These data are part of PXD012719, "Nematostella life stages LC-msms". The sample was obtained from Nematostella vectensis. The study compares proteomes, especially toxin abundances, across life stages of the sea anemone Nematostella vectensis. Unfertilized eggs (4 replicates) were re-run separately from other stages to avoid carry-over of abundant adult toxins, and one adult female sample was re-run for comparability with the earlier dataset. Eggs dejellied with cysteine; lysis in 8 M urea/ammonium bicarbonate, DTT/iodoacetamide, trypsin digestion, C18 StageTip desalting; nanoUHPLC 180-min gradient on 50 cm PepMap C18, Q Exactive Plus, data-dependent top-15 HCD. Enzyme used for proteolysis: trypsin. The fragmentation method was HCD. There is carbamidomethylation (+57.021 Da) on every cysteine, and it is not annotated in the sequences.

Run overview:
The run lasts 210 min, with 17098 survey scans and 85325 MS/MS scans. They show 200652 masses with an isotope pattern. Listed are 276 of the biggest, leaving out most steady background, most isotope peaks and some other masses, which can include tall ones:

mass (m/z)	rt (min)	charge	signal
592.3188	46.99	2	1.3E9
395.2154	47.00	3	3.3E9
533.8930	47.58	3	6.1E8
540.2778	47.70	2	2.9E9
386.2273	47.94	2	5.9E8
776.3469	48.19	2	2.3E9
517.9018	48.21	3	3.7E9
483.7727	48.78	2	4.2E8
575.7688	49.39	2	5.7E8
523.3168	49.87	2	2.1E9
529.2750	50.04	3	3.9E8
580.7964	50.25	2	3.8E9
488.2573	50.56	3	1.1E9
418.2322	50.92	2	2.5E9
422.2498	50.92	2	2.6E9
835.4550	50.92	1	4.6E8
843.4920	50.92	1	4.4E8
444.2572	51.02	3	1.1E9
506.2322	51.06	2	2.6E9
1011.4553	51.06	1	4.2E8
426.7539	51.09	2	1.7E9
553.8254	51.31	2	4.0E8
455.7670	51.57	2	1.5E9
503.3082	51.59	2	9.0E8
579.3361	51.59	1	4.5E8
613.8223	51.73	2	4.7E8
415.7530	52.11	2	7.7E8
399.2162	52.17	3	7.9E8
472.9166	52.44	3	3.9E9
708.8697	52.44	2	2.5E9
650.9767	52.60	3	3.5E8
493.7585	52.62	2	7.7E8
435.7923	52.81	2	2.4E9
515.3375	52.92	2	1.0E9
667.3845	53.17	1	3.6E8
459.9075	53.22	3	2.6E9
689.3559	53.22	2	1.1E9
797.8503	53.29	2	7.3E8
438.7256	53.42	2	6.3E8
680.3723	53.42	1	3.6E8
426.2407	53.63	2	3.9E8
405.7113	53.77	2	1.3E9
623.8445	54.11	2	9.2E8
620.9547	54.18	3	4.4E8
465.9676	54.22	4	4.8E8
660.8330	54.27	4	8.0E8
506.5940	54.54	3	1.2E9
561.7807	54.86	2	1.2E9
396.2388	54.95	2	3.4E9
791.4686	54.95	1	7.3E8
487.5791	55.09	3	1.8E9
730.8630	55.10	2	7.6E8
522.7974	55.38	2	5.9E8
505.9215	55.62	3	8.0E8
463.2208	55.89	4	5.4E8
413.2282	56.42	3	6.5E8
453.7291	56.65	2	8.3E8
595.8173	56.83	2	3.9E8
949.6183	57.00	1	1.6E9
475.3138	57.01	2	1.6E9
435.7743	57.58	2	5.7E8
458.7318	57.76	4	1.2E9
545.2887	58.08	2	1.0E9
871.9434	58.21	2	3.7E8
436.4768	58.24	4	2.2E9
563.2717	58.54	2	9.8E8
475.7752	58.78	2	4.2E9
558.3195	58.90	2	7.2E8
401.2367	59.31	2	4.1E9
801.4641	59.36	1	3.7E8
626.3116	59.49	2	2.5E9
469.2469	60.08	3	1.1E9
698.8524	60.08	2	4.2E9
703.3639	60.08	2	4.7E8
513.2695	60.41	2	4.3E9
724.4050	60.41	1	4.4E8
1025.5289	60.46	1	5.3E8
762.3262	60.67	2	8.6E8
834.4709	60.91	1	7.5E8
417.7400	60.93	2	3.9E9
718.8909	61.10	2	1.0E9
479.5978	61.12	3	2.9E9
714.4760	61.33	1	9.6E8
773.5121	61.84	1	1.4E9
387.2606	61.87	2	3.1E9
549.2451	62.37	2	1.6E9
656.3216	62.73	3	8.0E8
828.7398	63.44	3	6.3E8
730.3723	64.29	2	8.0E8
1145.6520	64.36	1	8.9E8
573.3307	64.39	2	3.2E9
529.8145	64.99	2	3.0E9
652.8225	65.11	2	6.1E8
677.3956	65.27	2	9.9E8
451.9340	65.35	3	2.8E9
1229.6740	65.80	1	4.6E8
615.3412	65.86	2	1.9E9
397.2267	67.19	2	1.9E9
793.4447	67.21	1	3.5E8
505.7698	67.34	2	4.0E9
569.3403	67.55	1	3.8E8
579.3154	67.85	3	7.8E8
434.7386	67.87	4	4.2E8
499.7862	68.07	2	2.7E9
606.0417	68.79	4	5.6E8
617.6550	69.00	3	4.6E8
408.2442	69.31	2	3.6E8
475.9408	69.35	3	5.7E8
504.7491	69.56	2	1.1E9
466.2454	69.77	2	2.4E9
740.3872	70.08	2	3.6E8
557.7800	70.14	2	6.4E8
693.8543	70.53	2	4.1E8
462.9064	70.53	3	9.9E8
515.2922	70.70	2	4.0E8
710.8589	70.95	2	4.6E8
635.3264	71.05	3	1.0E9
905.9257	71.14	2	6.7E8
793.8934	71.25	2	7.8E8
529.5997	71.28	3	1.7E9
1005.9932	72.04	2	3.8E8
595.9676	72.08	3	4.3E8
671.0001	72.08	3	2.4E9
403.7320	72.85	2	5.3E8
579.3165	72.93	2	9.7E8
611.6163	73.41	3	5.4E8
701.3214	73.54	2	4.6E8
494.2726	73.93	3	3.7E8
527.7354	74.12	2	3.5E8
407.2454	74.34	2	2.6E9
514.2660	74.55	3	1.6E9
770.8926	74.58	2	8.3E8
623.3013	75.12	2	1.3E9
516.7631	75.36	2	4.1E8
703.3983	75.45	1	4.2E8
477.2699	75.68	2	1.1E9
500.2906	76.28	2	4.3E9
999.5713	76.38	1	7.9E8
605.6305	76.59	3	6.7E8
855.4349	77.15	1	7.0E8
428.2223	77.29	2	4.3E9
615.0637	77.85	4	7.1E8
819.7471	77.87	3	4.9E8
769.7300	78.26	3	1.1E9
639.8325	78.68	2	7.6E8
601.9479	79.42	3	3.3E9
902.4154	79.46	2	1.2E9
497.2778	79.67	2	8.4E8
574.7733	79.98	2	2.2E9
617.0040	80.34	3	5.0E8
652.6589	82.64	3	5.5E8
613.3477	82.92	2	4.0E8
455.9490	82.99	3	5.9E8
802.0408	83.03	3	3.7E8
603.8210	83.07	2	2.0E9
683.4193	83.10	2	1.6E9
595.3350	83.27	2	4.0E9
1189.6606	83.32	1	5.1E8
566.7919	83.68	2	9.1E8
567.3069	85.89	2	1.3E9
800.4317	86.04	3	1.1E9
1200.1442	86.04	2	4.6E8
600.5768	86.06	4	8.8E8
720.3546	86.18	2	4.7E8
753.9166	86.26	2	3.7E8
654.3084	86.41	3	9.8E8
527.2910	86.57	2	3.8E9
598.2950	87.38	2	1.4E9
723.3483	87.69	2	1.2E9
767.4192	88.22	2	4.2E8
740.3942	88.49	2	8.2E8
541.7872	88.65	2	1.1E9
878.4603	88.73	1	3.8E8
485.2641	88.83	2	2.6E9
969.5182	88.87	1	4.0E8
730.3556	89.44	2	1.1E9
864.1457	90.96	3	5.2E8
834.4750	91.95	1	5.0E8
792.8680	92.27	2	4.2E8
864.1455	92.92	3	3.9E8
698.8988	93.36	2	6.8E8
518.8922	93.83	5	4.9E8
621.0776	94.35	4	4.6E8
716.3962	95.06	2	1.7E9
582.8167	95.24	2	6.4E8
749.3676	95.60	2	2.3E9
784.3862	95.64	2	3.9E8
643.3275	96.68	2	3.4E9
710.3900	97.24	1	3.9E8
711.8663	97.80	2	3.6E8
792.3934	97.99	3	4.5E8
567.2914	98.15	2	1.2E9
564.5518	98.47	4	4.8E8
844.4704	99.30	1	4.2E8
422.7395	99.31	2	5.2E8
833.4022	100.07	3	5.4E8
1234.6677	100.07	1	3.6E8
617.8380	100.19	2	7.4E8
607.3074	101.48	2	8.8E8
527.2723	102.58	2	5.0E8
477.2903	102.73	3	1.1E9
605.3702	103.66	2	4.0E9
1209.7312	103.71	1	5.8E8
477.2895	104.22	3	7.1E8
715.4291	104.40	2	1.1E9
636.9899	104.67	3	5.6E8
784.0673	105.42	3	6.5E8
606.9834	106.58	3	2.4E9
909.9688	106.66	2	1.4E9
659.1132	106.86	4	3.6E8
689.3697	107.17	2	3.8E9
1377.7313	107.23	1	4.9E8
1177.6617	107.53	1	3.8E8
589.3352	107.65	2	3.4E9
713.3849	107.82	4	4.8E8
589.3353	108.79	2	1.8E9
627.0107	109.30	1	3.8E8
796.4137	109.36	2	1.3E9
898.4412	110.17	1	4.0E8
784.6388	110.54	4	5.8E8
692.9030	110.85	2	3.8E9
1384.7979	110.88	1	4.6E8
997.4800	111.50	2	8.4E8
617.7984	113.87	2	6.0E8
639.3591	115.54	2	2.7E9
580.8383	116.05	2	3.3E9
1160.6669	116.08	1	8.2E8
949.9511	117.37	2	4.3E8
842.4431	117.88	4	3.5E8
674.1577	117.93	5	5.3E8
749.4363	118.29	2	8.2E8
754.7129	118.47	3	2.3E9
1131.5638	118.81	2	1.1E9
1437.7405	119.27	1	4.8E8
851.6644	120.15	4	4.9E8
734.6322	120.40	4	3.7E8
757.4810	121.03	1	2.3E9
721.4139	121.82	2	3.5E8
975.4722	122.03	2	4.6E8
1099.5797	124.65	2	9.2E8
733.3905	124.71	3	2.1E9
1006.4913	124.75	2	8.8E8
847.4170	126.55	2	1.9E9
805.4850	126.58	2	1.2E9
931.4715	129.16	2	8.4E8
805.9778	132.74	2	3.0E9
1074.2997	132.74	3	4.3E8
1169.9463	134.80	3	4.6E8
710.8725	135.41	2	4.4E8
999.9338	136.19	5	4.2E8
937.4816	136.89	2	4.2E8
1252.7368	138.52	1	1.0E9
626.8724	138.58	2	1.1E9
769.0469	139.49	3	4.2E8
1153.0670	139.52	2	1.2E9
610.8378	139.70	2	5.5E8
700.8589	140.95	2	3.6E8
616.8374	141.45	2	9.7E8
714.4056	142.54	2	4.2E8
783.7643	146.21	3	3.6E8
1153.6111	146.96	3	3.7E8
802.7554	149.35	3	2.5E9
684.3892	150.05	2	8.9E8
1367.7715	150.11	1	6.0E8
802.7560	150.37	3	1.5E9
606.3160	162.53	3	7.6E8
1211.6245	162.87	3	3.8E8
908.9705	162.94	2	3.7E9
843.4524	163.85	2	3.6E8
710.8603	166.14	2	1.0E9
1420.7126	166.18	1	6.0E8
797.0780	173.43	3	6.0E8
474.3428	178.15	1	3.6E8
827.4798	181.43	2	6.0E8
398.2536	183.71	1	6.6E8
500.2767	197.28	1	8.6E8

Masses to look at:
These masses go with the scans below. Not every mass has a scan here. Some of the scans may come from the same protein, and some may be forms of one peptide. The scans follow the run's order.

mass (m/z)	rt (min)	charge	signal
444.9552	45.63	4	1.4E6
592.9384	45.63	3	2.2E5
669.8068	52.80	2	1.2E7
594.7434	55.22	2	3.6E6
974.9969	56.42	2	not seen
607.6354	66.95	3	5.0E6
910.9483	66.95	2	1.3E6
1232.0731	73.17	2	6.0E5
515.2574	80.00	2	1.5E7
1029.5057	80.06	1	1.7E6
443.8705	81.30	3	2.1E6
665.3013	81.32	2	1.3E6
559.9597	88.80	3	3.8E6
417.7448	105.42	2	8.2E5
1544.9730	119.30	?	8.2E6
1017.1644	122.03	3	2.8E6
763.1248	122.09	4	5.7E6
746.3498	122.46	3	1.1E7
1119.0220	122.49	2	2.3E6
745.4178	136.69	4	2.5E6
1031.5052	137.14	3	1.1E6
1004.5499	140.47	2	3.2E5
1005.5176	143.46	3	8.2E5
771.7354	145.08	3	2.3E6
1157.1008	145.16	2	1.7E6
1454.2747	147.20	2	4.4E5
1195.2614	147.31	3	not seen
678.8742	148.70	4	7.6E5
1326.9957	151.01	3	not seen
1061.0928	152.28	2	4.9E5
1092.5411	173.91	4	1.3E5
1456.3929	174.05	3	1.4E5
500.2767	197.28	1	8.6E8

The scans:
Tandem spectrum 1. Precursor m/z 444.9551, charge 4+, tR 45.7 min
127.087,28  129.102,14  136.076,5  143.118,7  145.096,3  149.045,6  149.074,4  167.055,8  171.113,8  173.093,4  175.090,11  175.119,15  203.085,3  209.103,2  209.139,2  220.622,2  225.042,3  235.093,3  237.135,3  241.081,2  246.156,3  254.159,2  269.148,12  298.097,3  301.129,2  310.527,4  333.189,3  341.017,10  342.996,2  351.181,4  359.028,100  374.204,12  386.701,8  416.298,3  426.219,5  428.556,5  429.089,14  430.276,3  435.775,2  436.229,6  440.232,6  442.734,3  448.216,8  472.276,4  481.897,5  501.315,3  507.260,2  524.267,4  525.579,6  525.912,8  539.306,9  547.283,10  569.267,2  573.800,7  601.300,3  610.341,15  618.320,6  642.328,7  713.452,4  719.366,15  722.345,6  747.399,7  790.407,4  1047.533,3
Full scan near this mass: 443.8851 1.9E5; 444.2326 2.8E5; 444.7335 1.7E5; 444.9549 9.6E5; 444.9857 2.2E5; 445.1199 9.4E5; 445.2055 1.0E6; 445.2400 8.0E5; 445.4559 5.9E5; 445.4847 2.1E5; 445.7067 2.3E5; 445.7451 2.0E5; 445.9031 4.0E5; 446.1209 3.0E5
Top candidate: AMMCHVYHHALHNR
How sure: very strong
Peaks accounted for: 136.076 (imm. Y), 175.090 (a(2)), 175.119 (y(1)), 203.085 (b(2)), 374.204 (y(6)²⁺), 426.219 (y(3)), 428.556 (y(10)³⁺), 436.229 (int. ALHN), 442.734 (y(7)²⁺), 481.897 (y(11)³⁺), 524.267 (y(8)²⁺), 525.579 (y(12)³⁺), 525.912 (y(12)³⁺ iso1), 539.306 (y(4)), 569.267 (y(13)³⁺), 573.800 (y(9)²⁺), 610.341 (y(5)), 642.328 (y(10)²⁺), 722.345 (y(11)²⁺), 747.399 (y(6)), 1047.533 (y(8))

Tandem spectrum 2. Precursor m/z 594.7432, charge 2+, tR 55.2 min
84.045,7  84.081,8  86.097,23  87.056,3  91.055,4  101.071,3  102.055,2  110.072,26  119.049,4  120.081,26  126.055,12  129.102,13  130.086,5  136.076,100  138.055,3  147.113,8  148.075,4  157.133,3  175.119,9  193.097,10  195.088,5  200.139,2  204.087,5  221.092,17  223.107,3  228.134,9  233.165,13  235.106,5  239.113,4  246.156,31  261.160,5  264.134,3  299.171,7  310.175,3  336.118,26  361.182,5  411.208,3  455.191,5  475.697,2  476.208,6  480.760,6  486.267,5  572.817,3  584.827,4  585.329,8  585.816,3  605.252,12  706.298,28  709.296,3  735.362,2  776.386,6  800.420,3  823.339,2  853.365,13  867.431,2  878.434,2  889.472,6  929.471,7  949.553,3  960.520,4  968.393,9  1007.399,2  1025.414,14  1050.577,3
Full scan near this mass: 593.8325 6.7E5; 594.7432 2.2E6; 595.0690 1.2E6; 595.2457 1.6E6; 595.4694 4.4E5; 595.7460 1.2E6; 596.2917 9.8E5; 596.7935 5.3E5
Top candidate: YGDFTEDDAR
How sure: very strong
Peaks accounted for: 84.045 (imm. E-H2O), 102.055 (imm. E), 120.081 (imm. F), 136.076 (imm. Y), 175.119 (y(1)), 193.097 (a(2)), 221.092 (b(2)), 246.156 (y(2)), 336.118 (b(3)), 361.182 (y(3)), 475.697 (y(8)-H2O²⁺), 476.208 (y(4)), 605.252 (y(5)), 706.298 (y(6)), 853.365 (y(7)), 968.393 (y(8)), 1007.399 (y(9)-H2O), 1025.414 (y(9))

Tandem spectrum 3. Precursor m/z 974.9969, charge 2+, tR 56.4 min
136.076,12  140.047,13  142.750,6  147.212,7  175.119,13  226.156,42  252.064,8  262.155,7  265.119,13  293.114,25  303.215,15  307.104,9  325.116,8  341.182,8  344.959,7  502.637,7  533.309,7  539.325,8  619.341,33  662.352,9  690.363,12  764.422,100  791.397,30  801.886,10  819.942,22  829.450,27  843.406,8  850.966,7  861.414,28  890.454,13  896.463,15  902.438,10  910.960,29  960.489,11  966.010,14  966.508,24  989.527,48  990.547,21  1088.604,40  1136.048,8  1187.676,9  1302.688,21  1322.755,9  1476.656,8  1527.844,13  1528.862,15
Top candidate: YEEPKDVVVVEETERK
How sure: very strong
Peaks accounted for: 136.076 (imm. Y), 226.156 (int. PK), 265.119 (a(2)), 293.114 (b(2)), 303.215 (y(2)), 341.182 (int. PKD), 533.309 (y(4)), 539.325 (int. PKDVV), 662.352 (y(5)), 764.422 (y(13)²⁺), 791.397 (y(6)), 819.942 (y(14)-H2O²⁺), 861.414 (b(7)), 890.454 (y(7)), 966.010 (parent-H2O²⁺), 966.508 (parent-H2O²⁺ iso1), 989.527 (y(8)), 1088.604 (y(9)), 1187.676 (y(10)), 1302.688 (y(11)), 1527.844 (y(13))

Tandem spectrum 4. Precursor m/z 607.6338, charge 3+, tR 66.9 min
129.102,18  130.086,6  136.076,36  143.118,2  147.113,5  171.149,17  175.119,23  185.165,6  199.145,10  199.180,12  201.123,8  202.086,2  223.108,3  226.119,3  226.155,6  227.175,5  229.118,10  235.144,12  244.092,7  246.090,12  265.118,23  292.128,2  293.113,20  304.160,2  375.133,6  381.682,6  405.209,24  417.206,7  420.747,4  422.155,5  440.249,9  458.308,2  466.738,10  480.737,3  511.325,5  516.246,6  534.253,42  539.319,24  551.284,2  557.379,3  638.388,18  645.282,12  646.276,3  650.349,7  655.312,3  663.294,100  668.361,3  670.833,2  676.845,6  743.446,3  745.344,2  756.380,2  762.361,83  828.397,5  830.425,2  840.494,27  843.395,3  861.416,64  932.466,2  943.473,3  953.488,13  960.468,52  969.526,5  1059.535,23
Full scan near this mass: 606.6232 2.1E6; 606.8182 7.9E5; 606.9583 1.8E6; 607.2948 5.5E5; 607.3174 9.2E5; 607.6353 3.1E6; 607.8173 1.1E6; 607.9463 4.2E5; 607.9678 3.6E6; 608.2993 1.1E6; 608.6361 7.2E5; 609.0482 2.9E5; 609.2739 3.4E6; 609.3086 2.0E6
Relative to scan 3, the neutral mass is about 128.10 Da lighter. Shared peaks include that scan's b(2). Moved by the same mass: scan 3's y(2) to 175.119 (y(1) here), y(4) to 405.209 (y(3) here), y(5) to 534.253 (y(4) here), y(6) to 663.294 (y(5) here), y(7) to 762.361 (y(6) here).
Top candidate: YEEPKDVVVVEETER
How sure: very strong
Peaks accounted for: 136.076 (imm. Y), 171.149 (int. VV-CO), 175.119 (y(1)), 199.145 (int. VV), 201.123 (int. VE-CO), 226.155 (int. PK), 229.118 (int. VE), 265.118 (a(2)), 293.113 (b(2)), 304.160 (y(2)), 381.682 (y(6)²⁺), 405.209 (y(3)), 422.155 (b(3)), 440.249 (int. PKDV), 480.737 (b(8)²⁺), 516.246 (y(4)-H2O), 534.253 (y(4)), 539.319 (int. PKDVV), 638.388 (int. PKDVVV), 645.282 (y(5)-H2O), 663.294 (y(5)), 756.380 (y(13)-NH3²⁺), 762.361 (y(6)), 843.395 (b(7)-H2O), 932.466 (a(8)), 943.473 (y(8)-NH3), 960.468 (b(8)), 1059.535 (b(9))

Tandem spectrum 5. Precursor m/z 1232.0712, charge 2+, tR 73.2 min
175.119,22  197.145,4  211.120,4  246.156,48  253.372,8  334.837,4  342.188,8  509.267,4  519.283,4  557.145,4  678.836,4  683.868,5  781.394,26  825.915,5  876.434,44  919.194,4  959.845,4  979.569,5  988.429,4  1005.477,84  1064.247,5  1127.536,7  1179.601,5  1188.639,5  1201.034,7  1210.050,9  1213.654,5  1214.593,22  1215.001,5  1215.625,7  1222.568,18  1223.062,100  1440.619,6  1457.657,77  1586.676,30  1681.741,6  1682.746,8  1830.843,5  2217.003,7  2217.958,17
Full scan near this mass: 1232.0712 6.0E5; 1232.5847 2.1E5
Top candidate: RANPNVESSTATNDEPFAWEAR with an M+1 precursor
How sure: strong
Peaks accounted for: 175.119 (y(1)), 211.120 (b(2)-NH3), 246.156 (y(2)), 342.188 (b(3)), 781.394 (b(7)), 876.434 (y(7)), 1005.477 (y(8)), 1127.536 (b(11)), 1222.568 (parent-H2O²⁺), 1223.062 (parent-NH3²⁺), 1440.619 (b(14)-NH3), 1457.657 (b(14)), 1681.741 (y(15)), 1682.746 (y(15) iso1), 2217.958 (y(20)-NH3)

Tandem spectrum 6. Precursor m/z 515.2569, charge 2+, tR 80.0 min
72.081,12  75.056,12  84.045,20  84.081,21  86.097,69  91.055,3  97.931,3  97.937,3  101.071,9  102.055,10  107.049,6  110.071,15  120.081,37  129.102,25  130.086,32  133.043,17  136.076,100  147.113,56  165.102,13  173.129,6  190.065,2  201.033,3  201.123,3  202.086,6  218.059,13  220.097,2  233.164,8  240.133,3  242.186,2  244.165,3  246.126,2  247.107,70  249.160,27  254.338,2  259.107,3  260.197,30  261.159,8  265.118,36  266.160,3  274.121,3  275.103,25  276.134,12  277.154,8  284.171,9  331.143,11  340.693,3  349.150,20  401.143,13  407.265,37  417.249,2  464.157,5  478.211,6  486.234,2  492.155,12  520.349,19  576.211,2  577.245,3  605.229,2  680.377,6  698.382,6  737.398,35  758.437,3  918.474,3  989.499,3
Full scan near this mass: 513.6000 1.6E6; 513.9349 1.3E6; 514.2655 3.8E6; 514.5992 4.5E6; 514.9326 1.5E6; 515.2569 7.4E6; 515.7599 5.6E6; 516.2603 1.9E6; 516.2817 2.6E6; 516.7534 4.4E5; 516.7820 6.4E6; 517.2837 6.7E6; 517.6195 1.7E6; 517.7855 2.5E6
Top candidate: EYGCIFLK
How sure: very strong
Peaks accounted for: 84.045 (imm. E-H2O), 84.081 (imm. K-NH3), 86.097 (imm. L/I), 102.055 (a(1)), 120.081 (imm. F), 129.102 (y(1)-H2O), 130.086 (y(1)-NH3), 133.043 (imm. C(cam)), 136.076 (imm. Y), 147.113 (y(1)), 190.065 (int. GC-CO), 218.059 (int. GC), 233.164 (int. IF-CO), 242.186 (y(2)-H2O), 246.126 (int. CI-CO), 260.197 (y(2)), 261.159 (int. IF), 265.118 (a(2)), 274.121 (int. CI), 275.103 (b(2)-H2O), 331.143 (int. GCI), 340.693 (y(5)²⁺), 407.265 (y(3)), 478.211 (int. GCIF), 492.155 (b(4)-H2O), 520.349 (y(4)), 680.377 (y(5)), 737.398 (y(6))

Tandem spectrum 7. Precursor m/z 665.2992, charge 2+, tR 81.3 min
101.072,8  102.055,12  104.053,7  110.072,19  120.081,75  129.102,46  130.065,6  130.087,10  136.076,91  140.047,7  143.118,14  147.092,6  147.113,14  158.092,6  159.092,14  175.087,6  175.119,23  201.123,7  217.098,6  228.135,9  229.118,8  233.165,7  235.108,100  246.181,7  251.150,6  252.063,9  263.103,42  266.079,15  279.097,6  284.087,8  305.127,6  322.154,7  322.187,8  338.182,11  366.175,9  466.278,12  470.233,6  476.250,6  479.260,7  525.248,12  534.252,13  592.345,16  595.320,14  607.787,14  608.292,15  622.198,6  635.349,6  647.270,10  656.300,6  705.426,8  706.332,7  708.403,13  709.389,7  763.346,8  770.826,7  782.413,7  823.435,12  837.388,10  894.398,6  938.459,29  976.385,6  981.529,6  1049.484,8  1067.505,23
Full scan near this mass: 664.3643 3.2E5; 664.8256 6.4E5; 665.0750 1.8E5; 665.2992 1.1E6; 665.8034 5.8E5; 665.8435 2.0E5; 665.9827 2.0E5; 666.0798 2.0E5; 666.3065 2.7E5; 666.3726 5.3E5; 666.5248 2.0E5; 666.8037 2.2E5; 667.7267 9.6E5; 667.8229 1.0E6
Top candidate: DFEDDIEKYR
How sure: very strong
Peaks accounted for: 102.055 (imm. E), 120.081 (imm. F), 136.076 (imm. Y), 158.092 (y(1)-NH3), 175.119 (y(1)), 201.123 (int. DI-CO), 229.118 (int. DI), 235.108 (a(2)), 263.103 (b(2)), 338.182 (y(2)), 466.278 (y(3)), 525.248 (y(8)-H2O²⁺), 534.252 (y(8)²⁺), 595.320 (y(4)), 607.787 (y(9)²⁺), 608.292 (y(9)²⁺ iso1), 622.198 (b(5)), 656.300 (parent-H2O²⁺), 708.403 (y(5)), 823.435 (y(6)), 938.459 (y(7)), 1049.484 (y(8)-H2O), 1067.505 (y(8))

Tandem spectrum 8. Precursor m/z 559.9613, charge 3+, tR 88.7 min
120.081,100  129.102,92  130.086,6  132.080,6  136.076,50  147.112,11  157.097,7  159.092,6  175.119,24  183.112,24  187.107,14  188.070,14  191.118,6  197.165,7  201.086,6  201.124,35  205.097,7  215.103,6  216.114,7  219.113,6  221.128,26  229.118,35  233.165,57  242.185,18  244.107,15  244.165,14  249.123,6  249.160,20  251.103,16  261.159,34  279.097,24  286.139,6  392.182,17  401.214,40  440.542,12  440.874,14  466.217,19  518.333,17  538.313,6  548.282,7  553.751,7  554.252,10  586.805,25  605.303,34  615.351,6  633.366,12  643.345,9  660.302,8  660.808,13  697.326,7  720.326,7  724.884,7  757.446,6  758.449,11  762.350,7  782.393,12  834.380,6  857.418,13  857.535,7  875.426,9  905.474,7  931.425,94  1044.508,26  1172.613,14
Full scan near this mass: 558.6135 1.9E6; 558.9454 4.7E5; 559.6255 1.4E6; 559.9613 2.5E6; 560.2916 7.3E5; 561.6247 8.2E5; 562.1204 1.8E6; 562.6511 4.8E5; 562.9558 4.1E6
Top candidate: IDYIKLPNDGFPER with an M+1 precursor
How sure: very strong
Peaks accounted for: 120.081 (imm. F), 136.076 (imm. Y), 175.119 (y(1)), 201.124 (a(2)), 205.097 (int. GF), 229.118 (b(2)), 242.185 (int. IK), 251.103 (int. DY-CO), 279.097 (int. DY), 392.182 (b(3)), 401.214 (y(3)), 466.217 (y(8)²⁺), 518.333 (int. YIKL), 548.282 (y(4)), 586.805 (y(10)²⁺), 605.303 (y(5)), 615.351 (b(5)-H2O), 633.366 (b(5)), 643.345 (y(11)²⁺), 720.326 (y(6)), 724.884 (y(12)²⁺), 782.393 (y(13)²⁺), 834.380 (y(7)), 931.425 (y(8)), 1044.508 (y(9)), 1172.613 (y(10))

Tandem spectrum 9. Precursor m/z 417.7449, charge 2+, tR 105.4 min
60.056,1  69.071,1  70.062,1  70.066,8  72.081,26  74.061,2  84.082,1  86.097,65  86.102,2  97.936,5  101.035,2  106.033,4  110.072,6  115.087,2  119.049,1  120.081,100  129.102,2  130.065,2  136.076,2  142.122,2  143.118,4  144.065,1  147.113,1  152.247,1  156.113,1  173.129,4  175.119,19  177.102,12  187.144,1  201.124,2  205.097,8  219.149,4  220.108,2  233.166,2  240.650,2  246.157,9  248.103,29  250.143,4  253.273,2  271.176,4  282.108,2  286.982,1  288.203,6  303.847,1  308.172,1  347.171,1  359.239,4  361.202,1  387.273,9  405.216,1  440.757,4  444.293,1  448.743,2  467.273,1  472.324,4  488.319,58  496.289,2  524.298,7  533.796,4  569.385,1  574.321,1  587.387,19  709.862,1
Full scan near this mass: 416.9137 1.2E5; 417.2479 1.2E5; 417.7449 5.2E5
Top candidate: (carb)-GFVTVLR
How sure: strong
Peaks accounted for: 72.081 (imm. V), 74.061 (imm. T), 86.097 (imm. L/I), 101.035 (b(1)), 120.081 (imm. F), 173.129 (int. VT-CO), 175.119 (y(1)), 201.124 (int. VT), 220.108 (a(2)), 248.103 (b(2)), 271.176 (y(2)-NH3), 288.203 (y(2)), 347.171 (b(3)), 387.273 (y(3)), 488.319 (y(4)), 587.387 (y(5))

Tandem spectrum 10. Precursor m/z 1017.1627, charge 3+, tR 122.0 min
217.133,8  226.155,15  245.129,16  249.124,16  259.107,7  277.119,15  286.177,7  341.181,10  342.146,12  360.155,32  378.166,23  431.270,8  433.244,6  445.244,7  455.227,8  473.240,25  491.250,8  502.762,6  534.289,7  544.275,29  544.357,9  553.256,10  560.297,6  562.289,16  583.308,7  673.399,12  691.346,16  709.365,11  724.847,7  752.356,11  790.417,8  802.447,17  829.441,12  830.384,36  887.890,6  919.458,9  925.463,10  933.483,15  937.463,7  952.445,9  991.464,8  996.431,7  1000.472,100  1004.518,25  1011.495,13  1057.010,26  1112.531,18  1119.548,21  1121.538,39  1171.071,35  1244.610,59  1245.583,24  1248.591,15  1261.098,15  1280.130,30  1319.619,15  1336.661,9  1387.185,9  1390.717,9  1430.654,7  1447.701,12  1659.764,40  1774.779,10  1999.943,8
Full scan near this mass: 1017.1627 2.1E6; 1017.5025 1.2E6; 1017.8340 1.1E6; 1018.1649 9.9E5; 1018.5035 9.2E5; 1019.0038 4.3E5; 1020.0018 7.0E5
Top candidate: EFTLAFVELPKDPDQAEDAMEELQKR
How sure: very strong
Peaks accounted for: 226.155 (int. PK), 249.124 (a(2)), 259.107 (b(2)-H2O), 277.119 (b(2)), 286.177 (int. TLA), 341.181 (int. PKD), 360.155 (b(3)-H2O), 378.166 (b(3)), 431.270 (y(3)), 433.244 (int. FTLA), 473.240 (b(4)-H2O), 491.250 (b(4)), 502.762 (y(8)²⁺), 534.289 (a(5)), 544.275 (b(5)-H2O), 544.357 (y(4)), 562.289 (b(5)), 673.399 (y(5)), 691.346 (b(6)-H2O), 709.365 (b(6)), 790.417 (b(7)-H2O), 802.447 (y(6)), 830.384 (y(14)²⁺), 887.890 (y(15)²⁺), 919.458 (b(8)-H2O), 933.483 (y(7)), 937.463 (b(8)), 991.464 (y(17)-H2O²⁺), 1000.472 (y(17)²⁺), 1004.518 (y(8)), 1011.495 (parent-NH3³⁺), 1057.010 (y(18)²⁺), 1112.531 (y(19)-H2O²⁺), 1119.548 (y(9)), 1121.538 (y(19)²⁺), 1171.071 (y(20)²⁺), 1244.610 (y(21)²⁺), 1248.591 (y(10)), 1280.130 (y(22)²⁺), 1319.619 (y(11)), 1336.661 (y(23)²⁺), 1387.185 (y(24)²⁺), 1390.717 (b(12)), 1430.654 (y(12)-NH3), 1447.701 (y(12)), 1659.764 (y(14)), 1774.779 (y(15)), 1999.943 (y(17))

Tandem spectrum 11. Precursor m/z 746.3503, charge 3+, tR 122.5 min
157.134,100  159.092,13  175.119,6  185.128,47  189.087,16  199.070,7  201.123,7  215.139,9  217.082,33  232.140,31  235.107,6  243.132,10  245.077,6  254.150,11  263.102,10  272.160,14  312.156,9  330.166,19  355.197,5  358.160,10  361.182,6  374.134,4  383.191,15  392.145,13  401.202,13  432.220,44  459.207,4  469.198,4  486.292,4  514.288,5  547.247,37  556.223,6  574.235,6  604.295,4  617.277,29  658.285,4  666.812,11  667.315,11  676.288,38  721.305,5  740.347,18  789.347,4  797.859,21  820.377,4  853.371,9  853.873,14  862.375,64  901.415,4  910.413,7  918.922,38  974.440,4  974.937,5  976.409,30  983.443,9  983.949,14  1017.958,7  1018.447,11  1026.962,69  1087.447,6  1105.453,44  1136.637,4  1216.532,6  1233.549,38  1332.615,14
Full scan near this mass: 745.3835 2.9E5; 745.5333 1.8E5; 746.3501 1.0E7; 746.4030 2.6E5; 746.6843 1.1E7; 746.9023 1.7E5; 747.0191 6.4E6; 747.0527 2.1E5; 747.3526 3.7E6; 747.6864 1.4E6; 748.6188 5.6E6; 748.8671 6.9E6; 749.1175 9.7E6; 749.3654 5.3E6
Top candidate: ALSELEDFVKENWEDAEGR
How sure: very strong
Peaks accounted for: 157.134 (a(2)), 159.092 (imm. W), 175.119 (y(1)), 185.128 (b(2)), 189.087 (int. SE-CO), 199.070 (int. SE-H2O), 201.123 (int. LS), 215.139 (int. EL-CO), 217.082 (int. SE), 232.140 (y(2)), 235.107 (int. DF-CO), 243.132 (int. EL), 245.077 (int. ED), 254.150 (b(3)-H2O), 263.102 (int. DF), 272.160 (b(3)), 312.156 (int. LSE-H2O), 330.166 (int. LSE), 358.160 (int. LED), 361.182 (y(3)), 374.134 (int. EDF-H2O), 383.191 (b(4)-H2O), 392.145 (int. EDF), 401.202 (b(4)), 432.220 (y(4)), 459.207 (int. SELE), 486.292 (a(5)), 514.288 (b(5)), 547.247 (y(5)), 617.277 (y(10)²⁺), 658.285 (y(6)-H2O), 666.812 (y(11)²⁺), 667.315 (y(11)²⁺ iso1), 676.288 (y(6)), 740.347 (y(12)²⁺), 789.347 (y(13)-NH3²⁺), 797.859 (y(13)²⁺), 853.371 (y(14)-H2O²⁺), 853.873 (y(14)-NH3²⁺), 862.375 (y(7)), 910.413 (y(15)-NH3²⁺), 918.922 (y(15)²⁺), 974.440 (y(16)-H2O²⁺), 974.937 (y(16)-NH3²⁺), 976.409 (y(8)), 983.443 (y(16)²⁺), 983.949 (y(16)²⁺ iso1), 1017.958 (y(17)-H2O²⁺), 1018.447 (y(17)-NH3²⁺), 1026.962 (y(17)²⁺), 1087.447 (y(9)-H2O), 1105.453 (y(9)), 1216.532 (y(10)-NH3), 1233.549 (y(10)), 1332.615 (y(11))

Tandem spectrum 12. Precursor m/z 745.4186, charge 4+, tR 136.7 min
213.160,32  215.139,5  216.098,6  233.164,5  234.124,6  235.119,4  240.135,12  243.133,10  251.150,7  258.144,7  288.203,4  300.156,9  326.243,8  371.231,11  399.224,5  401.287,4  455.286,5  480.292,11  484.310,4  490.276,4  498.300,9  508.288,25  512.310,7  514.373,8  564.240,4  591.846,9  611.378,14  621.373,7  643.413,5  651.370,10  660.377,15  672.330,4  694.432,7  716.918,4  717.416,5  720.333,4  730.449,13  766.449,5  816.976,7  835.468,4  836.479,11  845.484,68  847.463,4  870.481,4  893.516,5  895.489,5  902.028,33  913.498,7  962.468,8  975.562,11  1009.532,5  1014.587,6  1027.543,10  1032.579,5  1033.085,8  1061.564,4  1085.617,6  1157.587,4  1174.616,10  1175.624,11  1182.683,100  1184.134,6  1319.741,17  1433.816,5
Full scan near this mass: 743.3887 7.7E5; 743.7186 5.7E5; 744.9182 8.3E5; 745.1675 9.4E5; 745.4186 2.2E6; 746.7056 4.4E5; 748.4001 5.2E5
Top candidate: VILEGVSNTNFLGTVIHPAGNISELLLR with an M+2 precursor
How sure: very strong
Peaks accounted for: 213.160 (b(2)), 215.139 (int. LE-CO), 216.098 (int. NT), 235.119 (int. HP), 240.135 (int. GTV-H2O), 243.133 (int. LE), 251.150 (int. IH), 258.144 (int. GTV), 288.203 (y(2)), 300.156 (int. LEG), 326.243 (b(3)), 371.231 (int. LGTV), 399.224 (int. LEGV), 401.287 (y(3)), 455.286 (b(4)), 484.310 (a(5)), 512.310 (b(5)), 514.373 (y(4)), 591.846 (y(11)²⁺), 611.378 (b(6)), 643.413 (y(5)), 651.370 (y(12)-H2O²⁺), 660.377 (y(12)²⁺), 716.918 (y(13)²⁺), 717.416 (y(13)²⁺ iso1), 730.449 (y(6)), 766.449 (y(14)²⁺), 816.976 (y(15)²⁺), 836.479 (y(16)-H2O²⁺), 845.484 (y(16)²⁺), 893.516 (y(17)-NH3²⁺), 895.489 (b(9)-H2O), 902.028 (y(17)²⁺), 913.498 (b(9)), 975.562 (y(18)²⁺), 1009.532 (b(10)-H2O), 1014.587 (y(9)), 1027.543 (b(10)), 1032.579 (y(19)²⁺), 1033.085 (y(19)²⁺ iso1), 1157.587 (b(11)-NH3), 1174.616 (b(11)), 1175.624 (b(11) iso1), 1182.683 (y(11)), 1319.741 (y(12))

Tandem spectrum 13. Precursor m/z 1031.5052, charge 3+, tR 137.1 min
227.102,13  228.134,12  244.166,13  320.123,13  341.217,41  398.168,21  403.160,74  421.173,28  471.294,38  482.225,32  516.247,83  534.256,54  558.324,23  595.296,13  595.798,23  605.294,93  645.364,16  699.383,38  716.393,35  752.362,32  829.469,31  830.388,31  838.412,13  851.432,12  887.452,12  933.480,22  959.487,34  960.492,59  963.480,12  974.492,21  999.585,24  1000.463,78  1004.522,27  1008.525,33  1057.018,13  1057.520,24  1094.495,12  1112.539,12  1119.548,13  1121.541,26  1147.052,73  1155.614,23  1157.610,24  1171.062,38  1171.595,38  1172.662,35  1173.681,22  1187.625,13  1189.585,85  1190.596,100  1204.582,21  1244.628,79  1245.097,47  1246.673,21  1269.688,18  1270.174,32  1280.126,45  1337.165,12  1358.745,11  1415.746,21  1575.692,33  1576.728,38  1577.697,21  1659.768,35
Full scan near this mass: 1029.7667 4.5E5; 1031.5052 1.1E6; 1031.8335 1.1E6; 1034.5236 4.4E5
Relative to scan 10, this peptide measures about 43.03 Da heavier. Shared peaks include scan 10's y(8), y(9), y(14), y(14)²⁺, y(18)²⁺, y(19)²⁺, y(20)²⁺ and y(22)²⁺.
Top candidate: (carb)-EFTLAFVELPKDPDQAEDAMEELQKR
How sure: strong
Peaks accounted for: 320.123 (b(2)), 403.160 (b(3)-H2O), 421.173 (b(3)), 516.247 (b(4)-H2O), 534.256 (b(4)), 605.294 (b(5)), 752.362 (b(6)), 830.388 (y(14)²⁺), 851.432 (b(7)), 933.480 (y(7)), 1004.522 (y(8)), 1057.018 (y(18)²⁺), 1057.520 (y(18)²⁺ iso1), 1112.539 (y(19)-H2O²⁺), 1119.548 (y(9)), 1121.541 (y(19)²⁺), 1171.062 (y(20)²⁺), 1280.126 (y(22)²⁺), 1659.768 (y(14))

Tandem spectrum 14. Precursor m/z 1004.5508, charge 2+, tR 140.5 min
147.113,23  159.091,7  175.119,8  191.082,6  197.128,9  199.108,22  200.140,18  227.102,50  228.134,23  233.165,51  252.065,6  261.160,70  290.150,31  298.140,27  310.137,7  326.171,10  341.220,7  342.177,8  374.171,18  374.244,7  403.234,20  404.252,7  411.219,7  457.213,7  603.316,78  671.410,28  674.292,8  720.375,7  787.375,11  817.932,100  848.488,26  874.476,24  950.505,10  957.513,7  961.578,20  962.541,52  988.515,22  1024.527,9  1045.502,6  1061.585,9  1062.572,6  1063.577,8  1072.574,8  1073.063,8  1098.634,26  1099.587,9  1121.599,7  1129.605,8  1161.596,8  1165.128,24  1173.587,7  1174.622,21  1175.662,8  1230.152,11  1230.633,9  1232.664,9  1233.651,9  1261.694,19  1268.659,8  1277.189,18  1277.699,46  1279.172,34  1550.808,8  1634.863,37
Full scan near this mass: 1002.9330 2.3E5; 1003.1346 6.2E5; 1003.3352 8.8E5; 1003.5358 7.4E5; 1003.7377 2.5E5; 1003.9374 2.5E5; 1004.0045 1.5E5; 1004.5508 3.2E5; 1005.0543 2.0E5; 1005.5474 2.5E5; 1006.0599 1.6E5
Top candidate: FLLPEFYHITVMLSGIK
How sure: very strong
Peaks accounted for: 147.113 (y(1)), 233.165 (a(2)), 261.160 (b(2)), 374.171 (int. PEF), 374.244 (b(3)), 404.252 (y(4)), 674.292 (int. PEFYH), 787.375 (int. PEFYHI), 817.932 (y(14)²⁺), 848.488 (y(8)), 874.476 (y(15)²⁺), 961.578 (y(9)), 1098.634 (y(10)), 1261.694 (y(11)), 1634.863 (y(14))

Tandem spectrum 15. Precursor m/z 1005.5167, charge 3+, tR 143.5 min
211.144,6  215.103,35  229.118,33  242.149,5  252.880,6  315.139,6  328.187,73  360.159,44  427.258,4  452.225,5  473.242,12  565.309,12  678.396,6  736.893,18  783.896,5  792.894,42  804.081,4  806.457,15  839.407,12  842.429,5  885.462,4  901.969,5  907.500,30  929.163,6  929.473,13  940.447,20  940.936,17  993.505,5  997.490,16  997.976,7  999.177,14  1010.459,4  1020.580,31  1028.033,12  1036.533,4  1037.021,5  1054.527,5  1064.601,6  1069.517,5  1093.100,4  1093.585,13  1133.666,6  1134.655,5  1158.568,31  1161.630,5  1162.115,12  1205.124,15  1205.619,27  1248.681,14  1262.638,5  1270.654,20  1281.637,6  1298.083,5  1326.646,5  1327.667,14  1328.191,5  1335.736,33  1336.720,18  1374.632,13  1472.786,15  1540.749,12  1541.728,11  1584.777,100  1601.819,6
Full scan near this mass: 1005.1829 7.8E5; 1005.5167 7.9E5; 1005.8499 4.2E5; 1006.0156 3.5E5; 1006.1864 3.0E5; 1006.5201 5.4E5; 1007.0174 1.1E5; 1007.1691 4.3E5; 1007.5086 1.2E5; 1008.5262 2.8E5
Top candidate: DLMLMSHLQETIQHSDILTQILYNR with an M+2 precursor
How sure: very strong
Peaks accounted for: 229.118 (b(2)), 242.149 (int. LQ), 360.159 (b(3)), 452.225 (y(3)), 473.242 (b(4)), 565.309 (y(4)), 678.396 (y(5)), 736.893 (y(12)²⁺), 806.457 (y(6)), 839.407 (b(14)²⁺), 907.500 (y(7)), 940.447 (b(16)²⁺), 999.177 (parent-NH3³⁺), 1020.580 (y(8)), 1028.033 (y(17)-NH3²⁺), 1036.533 (y(17)²⁺), 1069.517 (b(9)), 1093.100 (y(18)²⁺), 1133.666 (y(9)), 1161.630 (y(19)²⁺), 1205.124 (y(20)²⁺), 1205.619 (y(20)²⁺ iso1), 1248.681 (y(10)), 1270.654 (y(21)²⁺), 1335.736 (y(11)), 1472.786 (y(12)), 1540.749 (b(13))

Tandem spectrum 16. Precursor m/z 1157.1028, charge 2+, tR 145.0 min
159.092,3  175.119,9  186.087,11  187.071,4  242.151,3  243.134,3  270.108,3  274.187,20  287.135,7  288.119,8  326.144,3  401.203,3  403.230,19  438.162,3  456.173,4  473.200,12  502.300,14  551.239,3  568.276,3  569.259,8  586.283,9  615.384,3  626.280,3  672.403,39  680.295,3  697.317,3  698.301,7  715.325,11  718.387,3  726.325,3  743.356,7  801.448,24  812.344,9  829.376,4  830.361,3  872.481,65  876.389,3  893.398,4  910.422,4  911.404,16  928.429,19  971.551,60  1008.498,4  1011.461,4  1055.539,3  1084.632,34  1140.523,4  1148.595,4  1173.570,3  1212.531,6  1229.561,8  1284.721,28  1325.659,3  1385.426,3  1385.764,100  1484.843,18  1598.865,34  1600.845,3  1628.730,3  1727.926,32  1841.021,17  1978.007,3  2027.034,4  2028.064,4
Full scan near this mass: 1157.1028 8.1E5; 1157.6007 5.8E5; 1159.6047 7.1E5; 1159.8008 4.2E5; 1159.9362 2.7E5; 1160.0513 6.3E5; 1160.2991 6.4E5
Top candidate: NATGELENVTEAIVAEGLVEVR
How sure: very strong
Peaks accounted for: 175.119 (y(1)), 186.087 (b(2)), 187.071 (int. GE), 243.134 (int. EL), 270.108 (b(3)-NH3), 274.187 (y(2)), 287.135 (b(3)), 288.119 (int. TGE), 326.144 (b(4)-H2O), 401.203 (int. TGEL), 403.230 (y(3)), 456.173 (b(5)-NH3), 473.200 (b(5)), 502.300 (y(4)), 568.276 (b(6)-H2O), 569.259 (b(6)-NH3), 586.283 (b(6)), 615.384 (y(5)), 672.403 (y(6)), 697.317 (b(7)-H2O), 698.301 (b(7)-NH3), 715.325 (b(7)), 801.448 (y(7)), 812.344 (b(8)-NH3), 829.376 (b(8)), 872.481 (y(8)), 910.422 (b(9)-H2O), 911.404 (b(9)-NH3), 928.429 (b(9)), 971.551 (y(9)), 1011.461 (b(10)-H2O), 1055.539 (y(20)-H2O²⁺), 1084.632 (y(10)), 1140.523 (b(11)-H2O), 1148.595 (parent-NH3²⁺), 1212.531 (b(12)-NH3), 1229.561 (b(12)), 1284.721 (y(12)), 1385.764 (y(13)), 1484.843 (y(14)), 1598.865 (y(15)), 1727.926 (y(16)), 1841.021 (y(17))

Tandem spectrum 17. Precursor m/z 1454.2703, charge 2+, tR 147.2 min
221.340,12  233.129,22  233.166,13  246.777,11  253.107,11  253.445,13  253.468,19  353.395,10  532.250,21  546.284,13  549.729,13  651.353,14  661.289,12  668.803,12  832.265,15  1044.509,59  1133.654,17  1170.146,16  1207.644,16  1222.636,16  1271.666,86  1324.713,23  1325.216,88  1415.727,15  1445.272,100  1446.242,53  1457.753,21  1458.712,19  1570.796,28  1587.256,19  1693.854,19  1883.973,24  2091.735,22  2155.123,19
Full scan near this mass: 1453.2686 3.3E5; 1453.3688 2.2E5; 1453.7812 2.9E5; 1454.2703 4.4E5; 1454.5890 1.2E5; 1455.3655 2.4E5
Top candidate: GAEPTLVQNLALQ(deam)LADKVGNLVENNER with an M+1 precursor
How sure: moderate
Alternative assignments: GAEPTLVQNLALQLADKVGNLVENNER with an M+2 precursor (very weak); GAEPTLVQN(deam)LALQLADKVGNLVENNER with an M+1 precursor (very weak)
The 1 Da shift has two readings: isotope or deamidation.
Fragments explained for the first candidate: 532.250 (y(4)), 661.289 (y(5)), 1044.509 (y(9)), 1207.644 (b(12)), 1271.666 (y(11)), 1325.216 (y(24)²⁺), 1445.272 (parent-NH3²⁺), 1457.753 (y(13)), 1570.796 (y(14)), 1883.973 (y(17))

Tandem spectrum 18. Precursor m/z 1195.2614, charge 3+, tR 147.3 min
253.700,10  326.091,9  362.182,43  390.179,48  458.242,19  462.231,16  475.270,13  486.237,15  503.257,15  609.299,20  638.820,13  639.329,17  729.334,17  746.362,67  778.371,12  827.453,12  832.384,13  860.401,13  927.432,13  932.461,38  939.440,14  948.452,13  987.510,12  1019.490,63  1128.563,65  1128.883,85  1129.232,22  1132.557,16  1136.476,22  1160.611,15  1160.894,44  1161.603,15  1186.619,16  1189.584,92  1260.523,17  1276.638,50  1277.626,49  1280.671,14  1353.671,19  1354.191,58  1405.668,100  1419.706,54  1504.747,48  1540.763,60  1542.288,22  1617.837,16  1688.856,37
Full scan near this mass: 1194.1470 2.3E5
Top candidate: AGNFIGWMFVDDKN(deam)LSVALVESGLSSVHFSAER
How sure: weak
Alternative assignments: AGNFIGWMFVDDKNLSVALVESGLSSVHFSAER with an M+1 precursor (weak)
The 1 Da shift has two readings: isotope or deamidation.
Fragments explained for the first candidate: 362.182 (a(4)), 390.179 (b(4)), 462.231 (y(4)), 475.270 (a(5)), 486.237 (b(5)-NH3), 503.257 (b(5)), 609.299 (y(5)), 638.820 (y(12)²⁺), 729.334 (b(7)-NH3), 746.362 (b(7)), 932.461 (y(8)), 939.440 (b(17)-H2O²⁺), 948.452 (b(17)²⁺), 1019.490 (y(9)), 1132.557 (y(10)), 1189.584 (y(11)), 1276.638 (y(12)), 1280.671 (y(24)²⁺), 1354.191 (y(25)²⁺), 1405.668 (y(13)), 1419.706 (b(27)²⁺), 1504.747 (y(14)), 1617.837 (y(15)), 1688.856 (y(16))

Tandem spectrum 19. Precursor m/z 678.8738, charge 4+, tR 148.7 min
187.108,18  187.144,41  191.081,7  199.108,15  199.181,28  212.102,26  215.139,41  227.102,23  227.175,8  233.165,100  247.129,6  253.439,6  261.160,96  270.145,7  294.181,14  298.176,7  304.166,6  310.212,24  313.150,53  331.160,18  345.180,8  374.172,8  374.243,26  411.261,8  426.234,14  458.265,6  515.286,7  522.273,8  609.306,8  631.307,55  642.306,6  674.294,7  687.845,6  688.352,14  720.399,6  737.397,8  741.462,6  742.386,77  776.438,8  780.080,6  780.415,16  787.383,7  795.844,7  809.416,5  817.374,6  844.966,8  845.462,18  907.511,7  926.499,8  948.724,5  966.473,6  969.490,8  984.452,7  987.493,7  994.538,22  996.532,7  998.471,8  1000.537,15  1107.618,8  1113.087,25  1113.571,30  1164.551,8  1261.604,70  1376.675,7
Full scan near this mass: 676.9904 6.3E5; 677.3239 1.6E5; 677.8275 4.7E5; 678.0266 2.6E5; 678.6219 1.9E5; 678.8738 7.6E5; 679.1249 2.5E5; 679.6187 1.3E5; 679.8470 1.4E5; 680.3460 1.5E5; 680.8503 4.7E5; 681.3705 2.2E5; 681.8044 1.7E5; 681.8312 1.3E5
Top candidate: LFLLPEFYHITVMLSGIKSPMFK with an M+1 precursor
How sure: very strong
Peaks accounted for: 233.165 (a(2)), 261.160 (b(2)), 294.181 (y(2)), 374.172 (int. PEF), 374.243 (b(3)), 522.273 (y(4)), 609.306 (y(5)), 674.294 (int. PEFYH), 737.397 (y(6)), 742.386 (y(19)³⁺), 776.438 (y(14)²⁺), 780.080 (y(20)³⁺), 780.415 (y(20)³⁺ iso1), 787.383 (int. PEFYHI), 844.966 (y(15)²⁺), 845.462 (y(15)²⁺ iso1), 907.511 (y(8)), 926.499 (y(16)²⁺), 994.538 (y(9)), 1107.618 (y(10)), 1113.087 (y(19)²⁺)

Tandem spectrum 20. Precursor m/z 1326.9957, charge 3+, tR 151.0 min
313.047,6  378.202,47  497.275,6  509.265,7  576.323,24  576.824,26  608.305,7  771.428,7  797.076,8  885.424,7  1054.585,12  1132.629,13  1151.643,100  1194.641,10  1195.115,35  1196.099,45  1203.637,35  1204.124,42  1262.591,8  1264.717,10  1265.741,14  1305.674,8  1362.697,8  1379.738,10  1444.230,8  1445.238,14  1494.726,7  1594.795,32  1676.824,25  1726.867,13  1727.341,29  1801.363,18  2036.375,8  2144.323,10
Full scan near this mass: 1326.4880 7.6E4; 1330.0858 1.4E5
Top candidate: TYLFTYN(deam)SVYDSLSLHTLAEMFDLPPSVVHSTISK with an M+2 precursor
How sure: moderate
Alternative assignments: TYLFTYNSVYDSLSLHTLAEMFDLPPSVVHSTISK with an M+3 precursor (very weak)
The 1 Da shift has two readings: isotope or deamidation.
Fragments explained for the first candidate: 378.202 (b(3)), 576.323 (y(11)²⁺), 576.824 (y(11)²⁺ iso1), 608.305 (b(5)-H2O), 771.428 (y(7)), 1054.585 (y(10)), 1151.643 (y(11)), 1264.717 (y(12)), 1362.697 (y(25)²⁺), 1379.738 (y(13)), 1444.230 (y(26)²⁺), 1594.795 (y(29)²⁺), 1726.867 (y(31)²⁺)

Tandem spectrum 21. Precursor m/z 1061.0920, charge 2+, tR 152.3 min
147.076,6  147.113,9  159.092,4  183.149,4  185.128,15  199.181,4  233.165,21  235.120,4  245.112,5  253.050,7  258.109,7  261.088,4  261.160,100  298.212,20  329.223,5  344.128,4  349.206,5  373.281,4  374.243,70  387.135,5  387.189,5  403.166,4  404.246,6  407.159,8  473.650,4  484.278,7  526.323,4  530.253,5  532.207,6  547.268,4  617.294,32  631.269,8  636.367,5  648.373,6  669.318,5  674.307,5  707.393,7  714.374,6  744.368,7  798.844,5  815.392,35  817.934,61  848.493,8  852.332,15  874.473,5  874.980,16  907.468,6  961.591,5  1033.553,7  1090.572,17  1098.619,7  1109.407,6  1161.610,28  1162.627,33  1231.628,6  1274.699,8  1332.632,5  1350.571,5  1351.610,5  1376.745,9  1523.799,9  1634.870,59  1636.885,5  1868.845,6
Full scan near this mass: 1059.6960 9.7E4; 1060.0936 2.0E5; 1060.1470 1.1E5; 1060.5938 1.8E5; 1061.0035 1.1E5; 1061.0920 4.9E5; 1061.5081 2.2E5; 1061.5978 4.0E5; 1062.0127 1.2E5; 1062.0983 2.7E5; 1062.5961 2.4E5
Relative to scan 14, this peptide measures about 113.08 Da heavier. Shared peaks include that scan's y(1), y(4), y(8), y(10), y(14), y(14)²⁺ and y(15)²⁺. Moved by the same mass: scan 14's b(2) to 374.243 (b(3) here).
Top candidate: LFLLPEFYHITVMLSGIK
How sure: very strong
Peaks accounted for: 147.113 (y(1)), 233.165 (a(2)), 261.160 (b(2)), 374.243 (b(3)), 404.246 (y(4)), 648.373 (y(6)), 817.934 (y(14)²⁺), 848.493 (y(8)), 874.473 (y(15)²⁺), 1098.619 (y(10)), 1634.870 (y(14))

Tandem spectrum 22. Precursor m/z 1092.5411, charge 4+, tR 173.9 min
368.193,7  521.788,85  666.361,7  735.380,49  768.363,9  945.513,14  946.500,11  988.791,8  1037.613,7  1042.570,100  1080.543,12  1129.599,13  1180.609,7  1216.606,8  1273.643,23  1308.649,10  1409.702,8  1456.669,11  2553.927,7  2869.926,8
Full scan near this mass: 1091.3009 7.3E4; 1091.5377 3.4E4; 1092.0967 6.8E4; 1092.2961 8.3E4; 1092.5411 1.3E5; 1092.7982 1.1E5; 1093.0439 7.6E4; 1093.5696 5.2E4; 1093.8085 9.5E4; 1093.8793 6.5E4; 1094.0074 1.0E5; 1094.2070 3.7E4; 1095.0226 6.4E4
Top candidate: NELTFYAQLVETGPQLEQLMTDLN(deam)TELGSSPPLPGSFTAR with an M+1 precursor
How sure: very weak
Alternative assignments: NELTFYAQLVETGPQLEQLMTDLNTELGSSPPLPGSFTAR with an M+2 precursor (very weak); NELTFYAQLVETGPQ(deam)LEQLMTDLNTELGSSPPLPGSFTAR with an M+1 precursor (very weak); NELTFYAQLVETGPQLEQ(deam)LMTDLNTELGSSPPLPGSFTAR with an M+1 precursor (very weak)
The 1 Da shift has two readings: isotope or deamidation.
Fragments explained for the first candidate: 368.193 (y(7)²⁺), 521.788 (y(10)²⁺), 735.380 (y(7)), 768.363 (b(6)), 945.513 (y(9)), 1042.570 (y(10)), 1080.543 (b(9)), 1129.599 (y(11)), 1273.643 (y(13)), 1308.649 (b(11)), 1409.702 (b(12))

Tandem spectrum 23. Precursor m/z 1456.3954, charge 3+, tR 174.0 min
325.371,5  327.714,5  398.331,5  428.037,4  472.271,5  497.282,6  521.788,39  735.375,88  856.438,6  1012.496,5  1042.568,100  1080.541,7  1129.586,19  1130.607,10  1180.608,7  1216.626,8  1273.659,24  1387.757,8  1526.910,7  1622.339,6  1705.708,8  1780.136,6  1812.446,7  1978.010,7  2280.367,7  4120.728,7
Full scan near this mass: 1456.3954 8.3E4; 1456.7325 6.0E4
Top candidate: NELTFYAQLVETGPQLEQLMTDLNTELGSSPPLPGSFTAR with an M+2 precursor
How sure: weak
Peaks accounted for: 521.788 (y(10)²⁺), 735.375 (y(7)), 1042.568 (y(10)), 1080.541 (b(9)), 1129.586 (y(11)), 1216.626 (y(12)), 1273.659 (y(13))

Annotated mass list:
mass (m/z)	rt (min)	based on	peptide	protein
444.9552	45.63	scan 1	AMMCHVYHHALHNR	PCI domain-containing protein (A7S347)
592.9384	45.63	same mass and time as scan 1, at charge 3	AMMCHVYHHALHNR	PCI domain-containing protein (A7S347)
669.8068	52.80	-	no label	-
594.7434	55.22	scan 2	YGDFTEDDAR	Staphylococcal nuclease domain-containing protein 1 (A7RXU0)
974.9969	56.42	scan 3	YEEPKDVVVVEETERK	Staphylococcal nuclease domain-containing protein 1 (A7RXU0)
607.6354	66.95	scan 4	YEEPKDVVVVEETER	Staphylococcal nuclease domain-containing protein 1 (A7RXU0)
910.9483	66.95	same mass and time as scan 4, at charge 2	YEEPKDVVVVEETER	Staphylococcal nuclease domain-containing protein 1 (A7RXU0)
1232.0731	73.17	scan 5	RANPNVESSTATNDEPFAWEAR with an M+1 precursor	Staphylococcal nuclease domain-containing protein 1 (A7RXU0)
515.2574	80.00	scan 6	EYGCIFLK	Staphylococcal nuclease domain-containing protein 1 (A7RXU0)
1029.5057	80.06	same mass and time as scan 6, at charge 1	EYGCIFLK	Staphylococcal nuclease domain-containing protein 1 (A7RXU0)
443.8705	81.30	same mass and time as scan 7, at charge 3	DFEDDIEKYR	PCI domain-containing protein (A7S347)
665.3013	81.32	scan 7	DFEDDIEKYR	PCI domain-containing protein (A7S347)
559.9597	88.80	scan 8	IDYIKLPNDGFPER with an M+1 precursor	Staphylococcal nuclease domain-containing protein 1 (A7RXU0)
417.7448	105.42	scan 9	(carb)-GFVTVLR	Staphylococcal nuclease domain-containing protein 1 (A7RXU0)
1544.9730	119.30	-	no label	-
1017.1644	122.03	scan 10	EFTLAFVELPKDPDQAEDAMEELQKR	Staphylococcal nuclease domain-containing protein 1 (A7RXU0)
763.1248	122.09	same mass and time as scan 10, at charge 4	EFTLAFVELPKDPDQAEDAMEELQKR	Staphylococcal nuclease domain-containing protein 1 (A7RXU0)
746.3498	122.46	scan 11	ALSELEDFVKENWEDAEGR	PCI domain-containing protein (A7S347)
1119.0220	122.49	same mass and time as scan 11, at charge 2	ALSELEDFVKENWEDAEGR	PCI domain-containing protein (A7S347)
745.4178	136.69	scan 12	VILEGVSNTNFLGTVIHPAGNISELLLR with an M+2 precursor	Staphylococcal nuclease domain-containing protein 1 (A7RXU0)
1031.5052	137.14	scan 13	(carb)-EFTLAFVELPKDPDQAEDAMEELQKR	Staphylococcal nuclease domain-containing protein 1 (A7RXU0)
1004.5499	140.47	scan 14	FLLPEFYHITVMLSGIK	Staphylococcal nuclease domain-containing protein 1 (A7RXU0)
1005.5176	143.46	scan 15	DLMLMSHLQETIQHSDILTQILYNR with an M+2 precursor	PCI domain-containing protein (A7S347)
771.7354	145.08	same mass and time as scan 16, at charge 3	NATGELENVTEAIVAEGLVEVR	Staphylococcal nuclease domain-containing protein 1 (A7RXU0)
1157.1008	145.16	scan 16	NATGELENVTEAIVAEGLVEVR	Staphylococcal nuclease domain-containing protein 1 (A7RXU0)
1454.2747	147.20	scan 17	GAEPTLVQNLALQ(deam)LADKVGNLVENNER with an M+1 precursor (uncertain)	PCI domain-containing protein (A7S347)
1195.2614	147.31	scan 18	AGNFIGWMFVDDKN(deam)LSVALVESGLSSVHFSAER (uncertain)	Staphylococcal nuclease domain-containing protein 1 (A7RXU0)
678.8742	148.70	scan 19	LFLLPEFYHITVMLSGIKSPMFK with an M+1 precursor	Staphylococcal nuclease domain-containing protein 1 (A7RXU0)
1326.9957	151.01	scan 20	TYLFTYN(deam)SVYDSLSLHTLAEMFDLPPSVVHSTISK with an M+2 precursor (uncertain)	PCI domain-containing protein (A7S347)
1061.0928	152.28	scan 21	LFLLPEFYHITVMLSGIK	Staphylococcal nuclease domain-containing protein 1 (A7RXU0)
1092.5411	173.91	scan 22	NELTFYAQLVETGPQLEQLMTDLN(deam)TELGSSPPLPGSFTAR with an M+1 precursor (only a guess)	Staphylococcal nuclease domain-containing protein 1 (A7RXU0), if the peptide is right
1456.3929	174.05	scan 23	NELTFYAQLVETGPQLEQLMTDLNTELGSSPPLPGSFTAR with an M+2 precursor (uncertain)	Staphylococcal nuclease domain-containing protein 1 (A7RXU0), if the peptide is right
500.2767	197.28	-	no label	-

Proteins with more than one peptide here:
- Scans 1, 7, 11, 15, 17 and 20: 6 peptides of PCI domain-containing protein (NEMVEDRAFT_v1g20376, A7S347). These scans cover residues 73-91, 115-124, 515-528, 534-558, 733-767 and 790-816 of its 825 residues.
- Scans 2, 3, 4, 5, 6, 8, 9, 10, 12, 13, 14, 16, 18, 19 and 21: 14 peptides of Staphylococcal nuclease domain-containing protein 1 (NEMVEDRAFT_v1g183195, A7RXU0). These scans cover residues 51-72, 98-127, 200-222, 252-279, 414-427, 447-453, 597-629, 654-669, 783-808 and 882-891 of its 897 residues. Scans 22 and 23 may belong here too.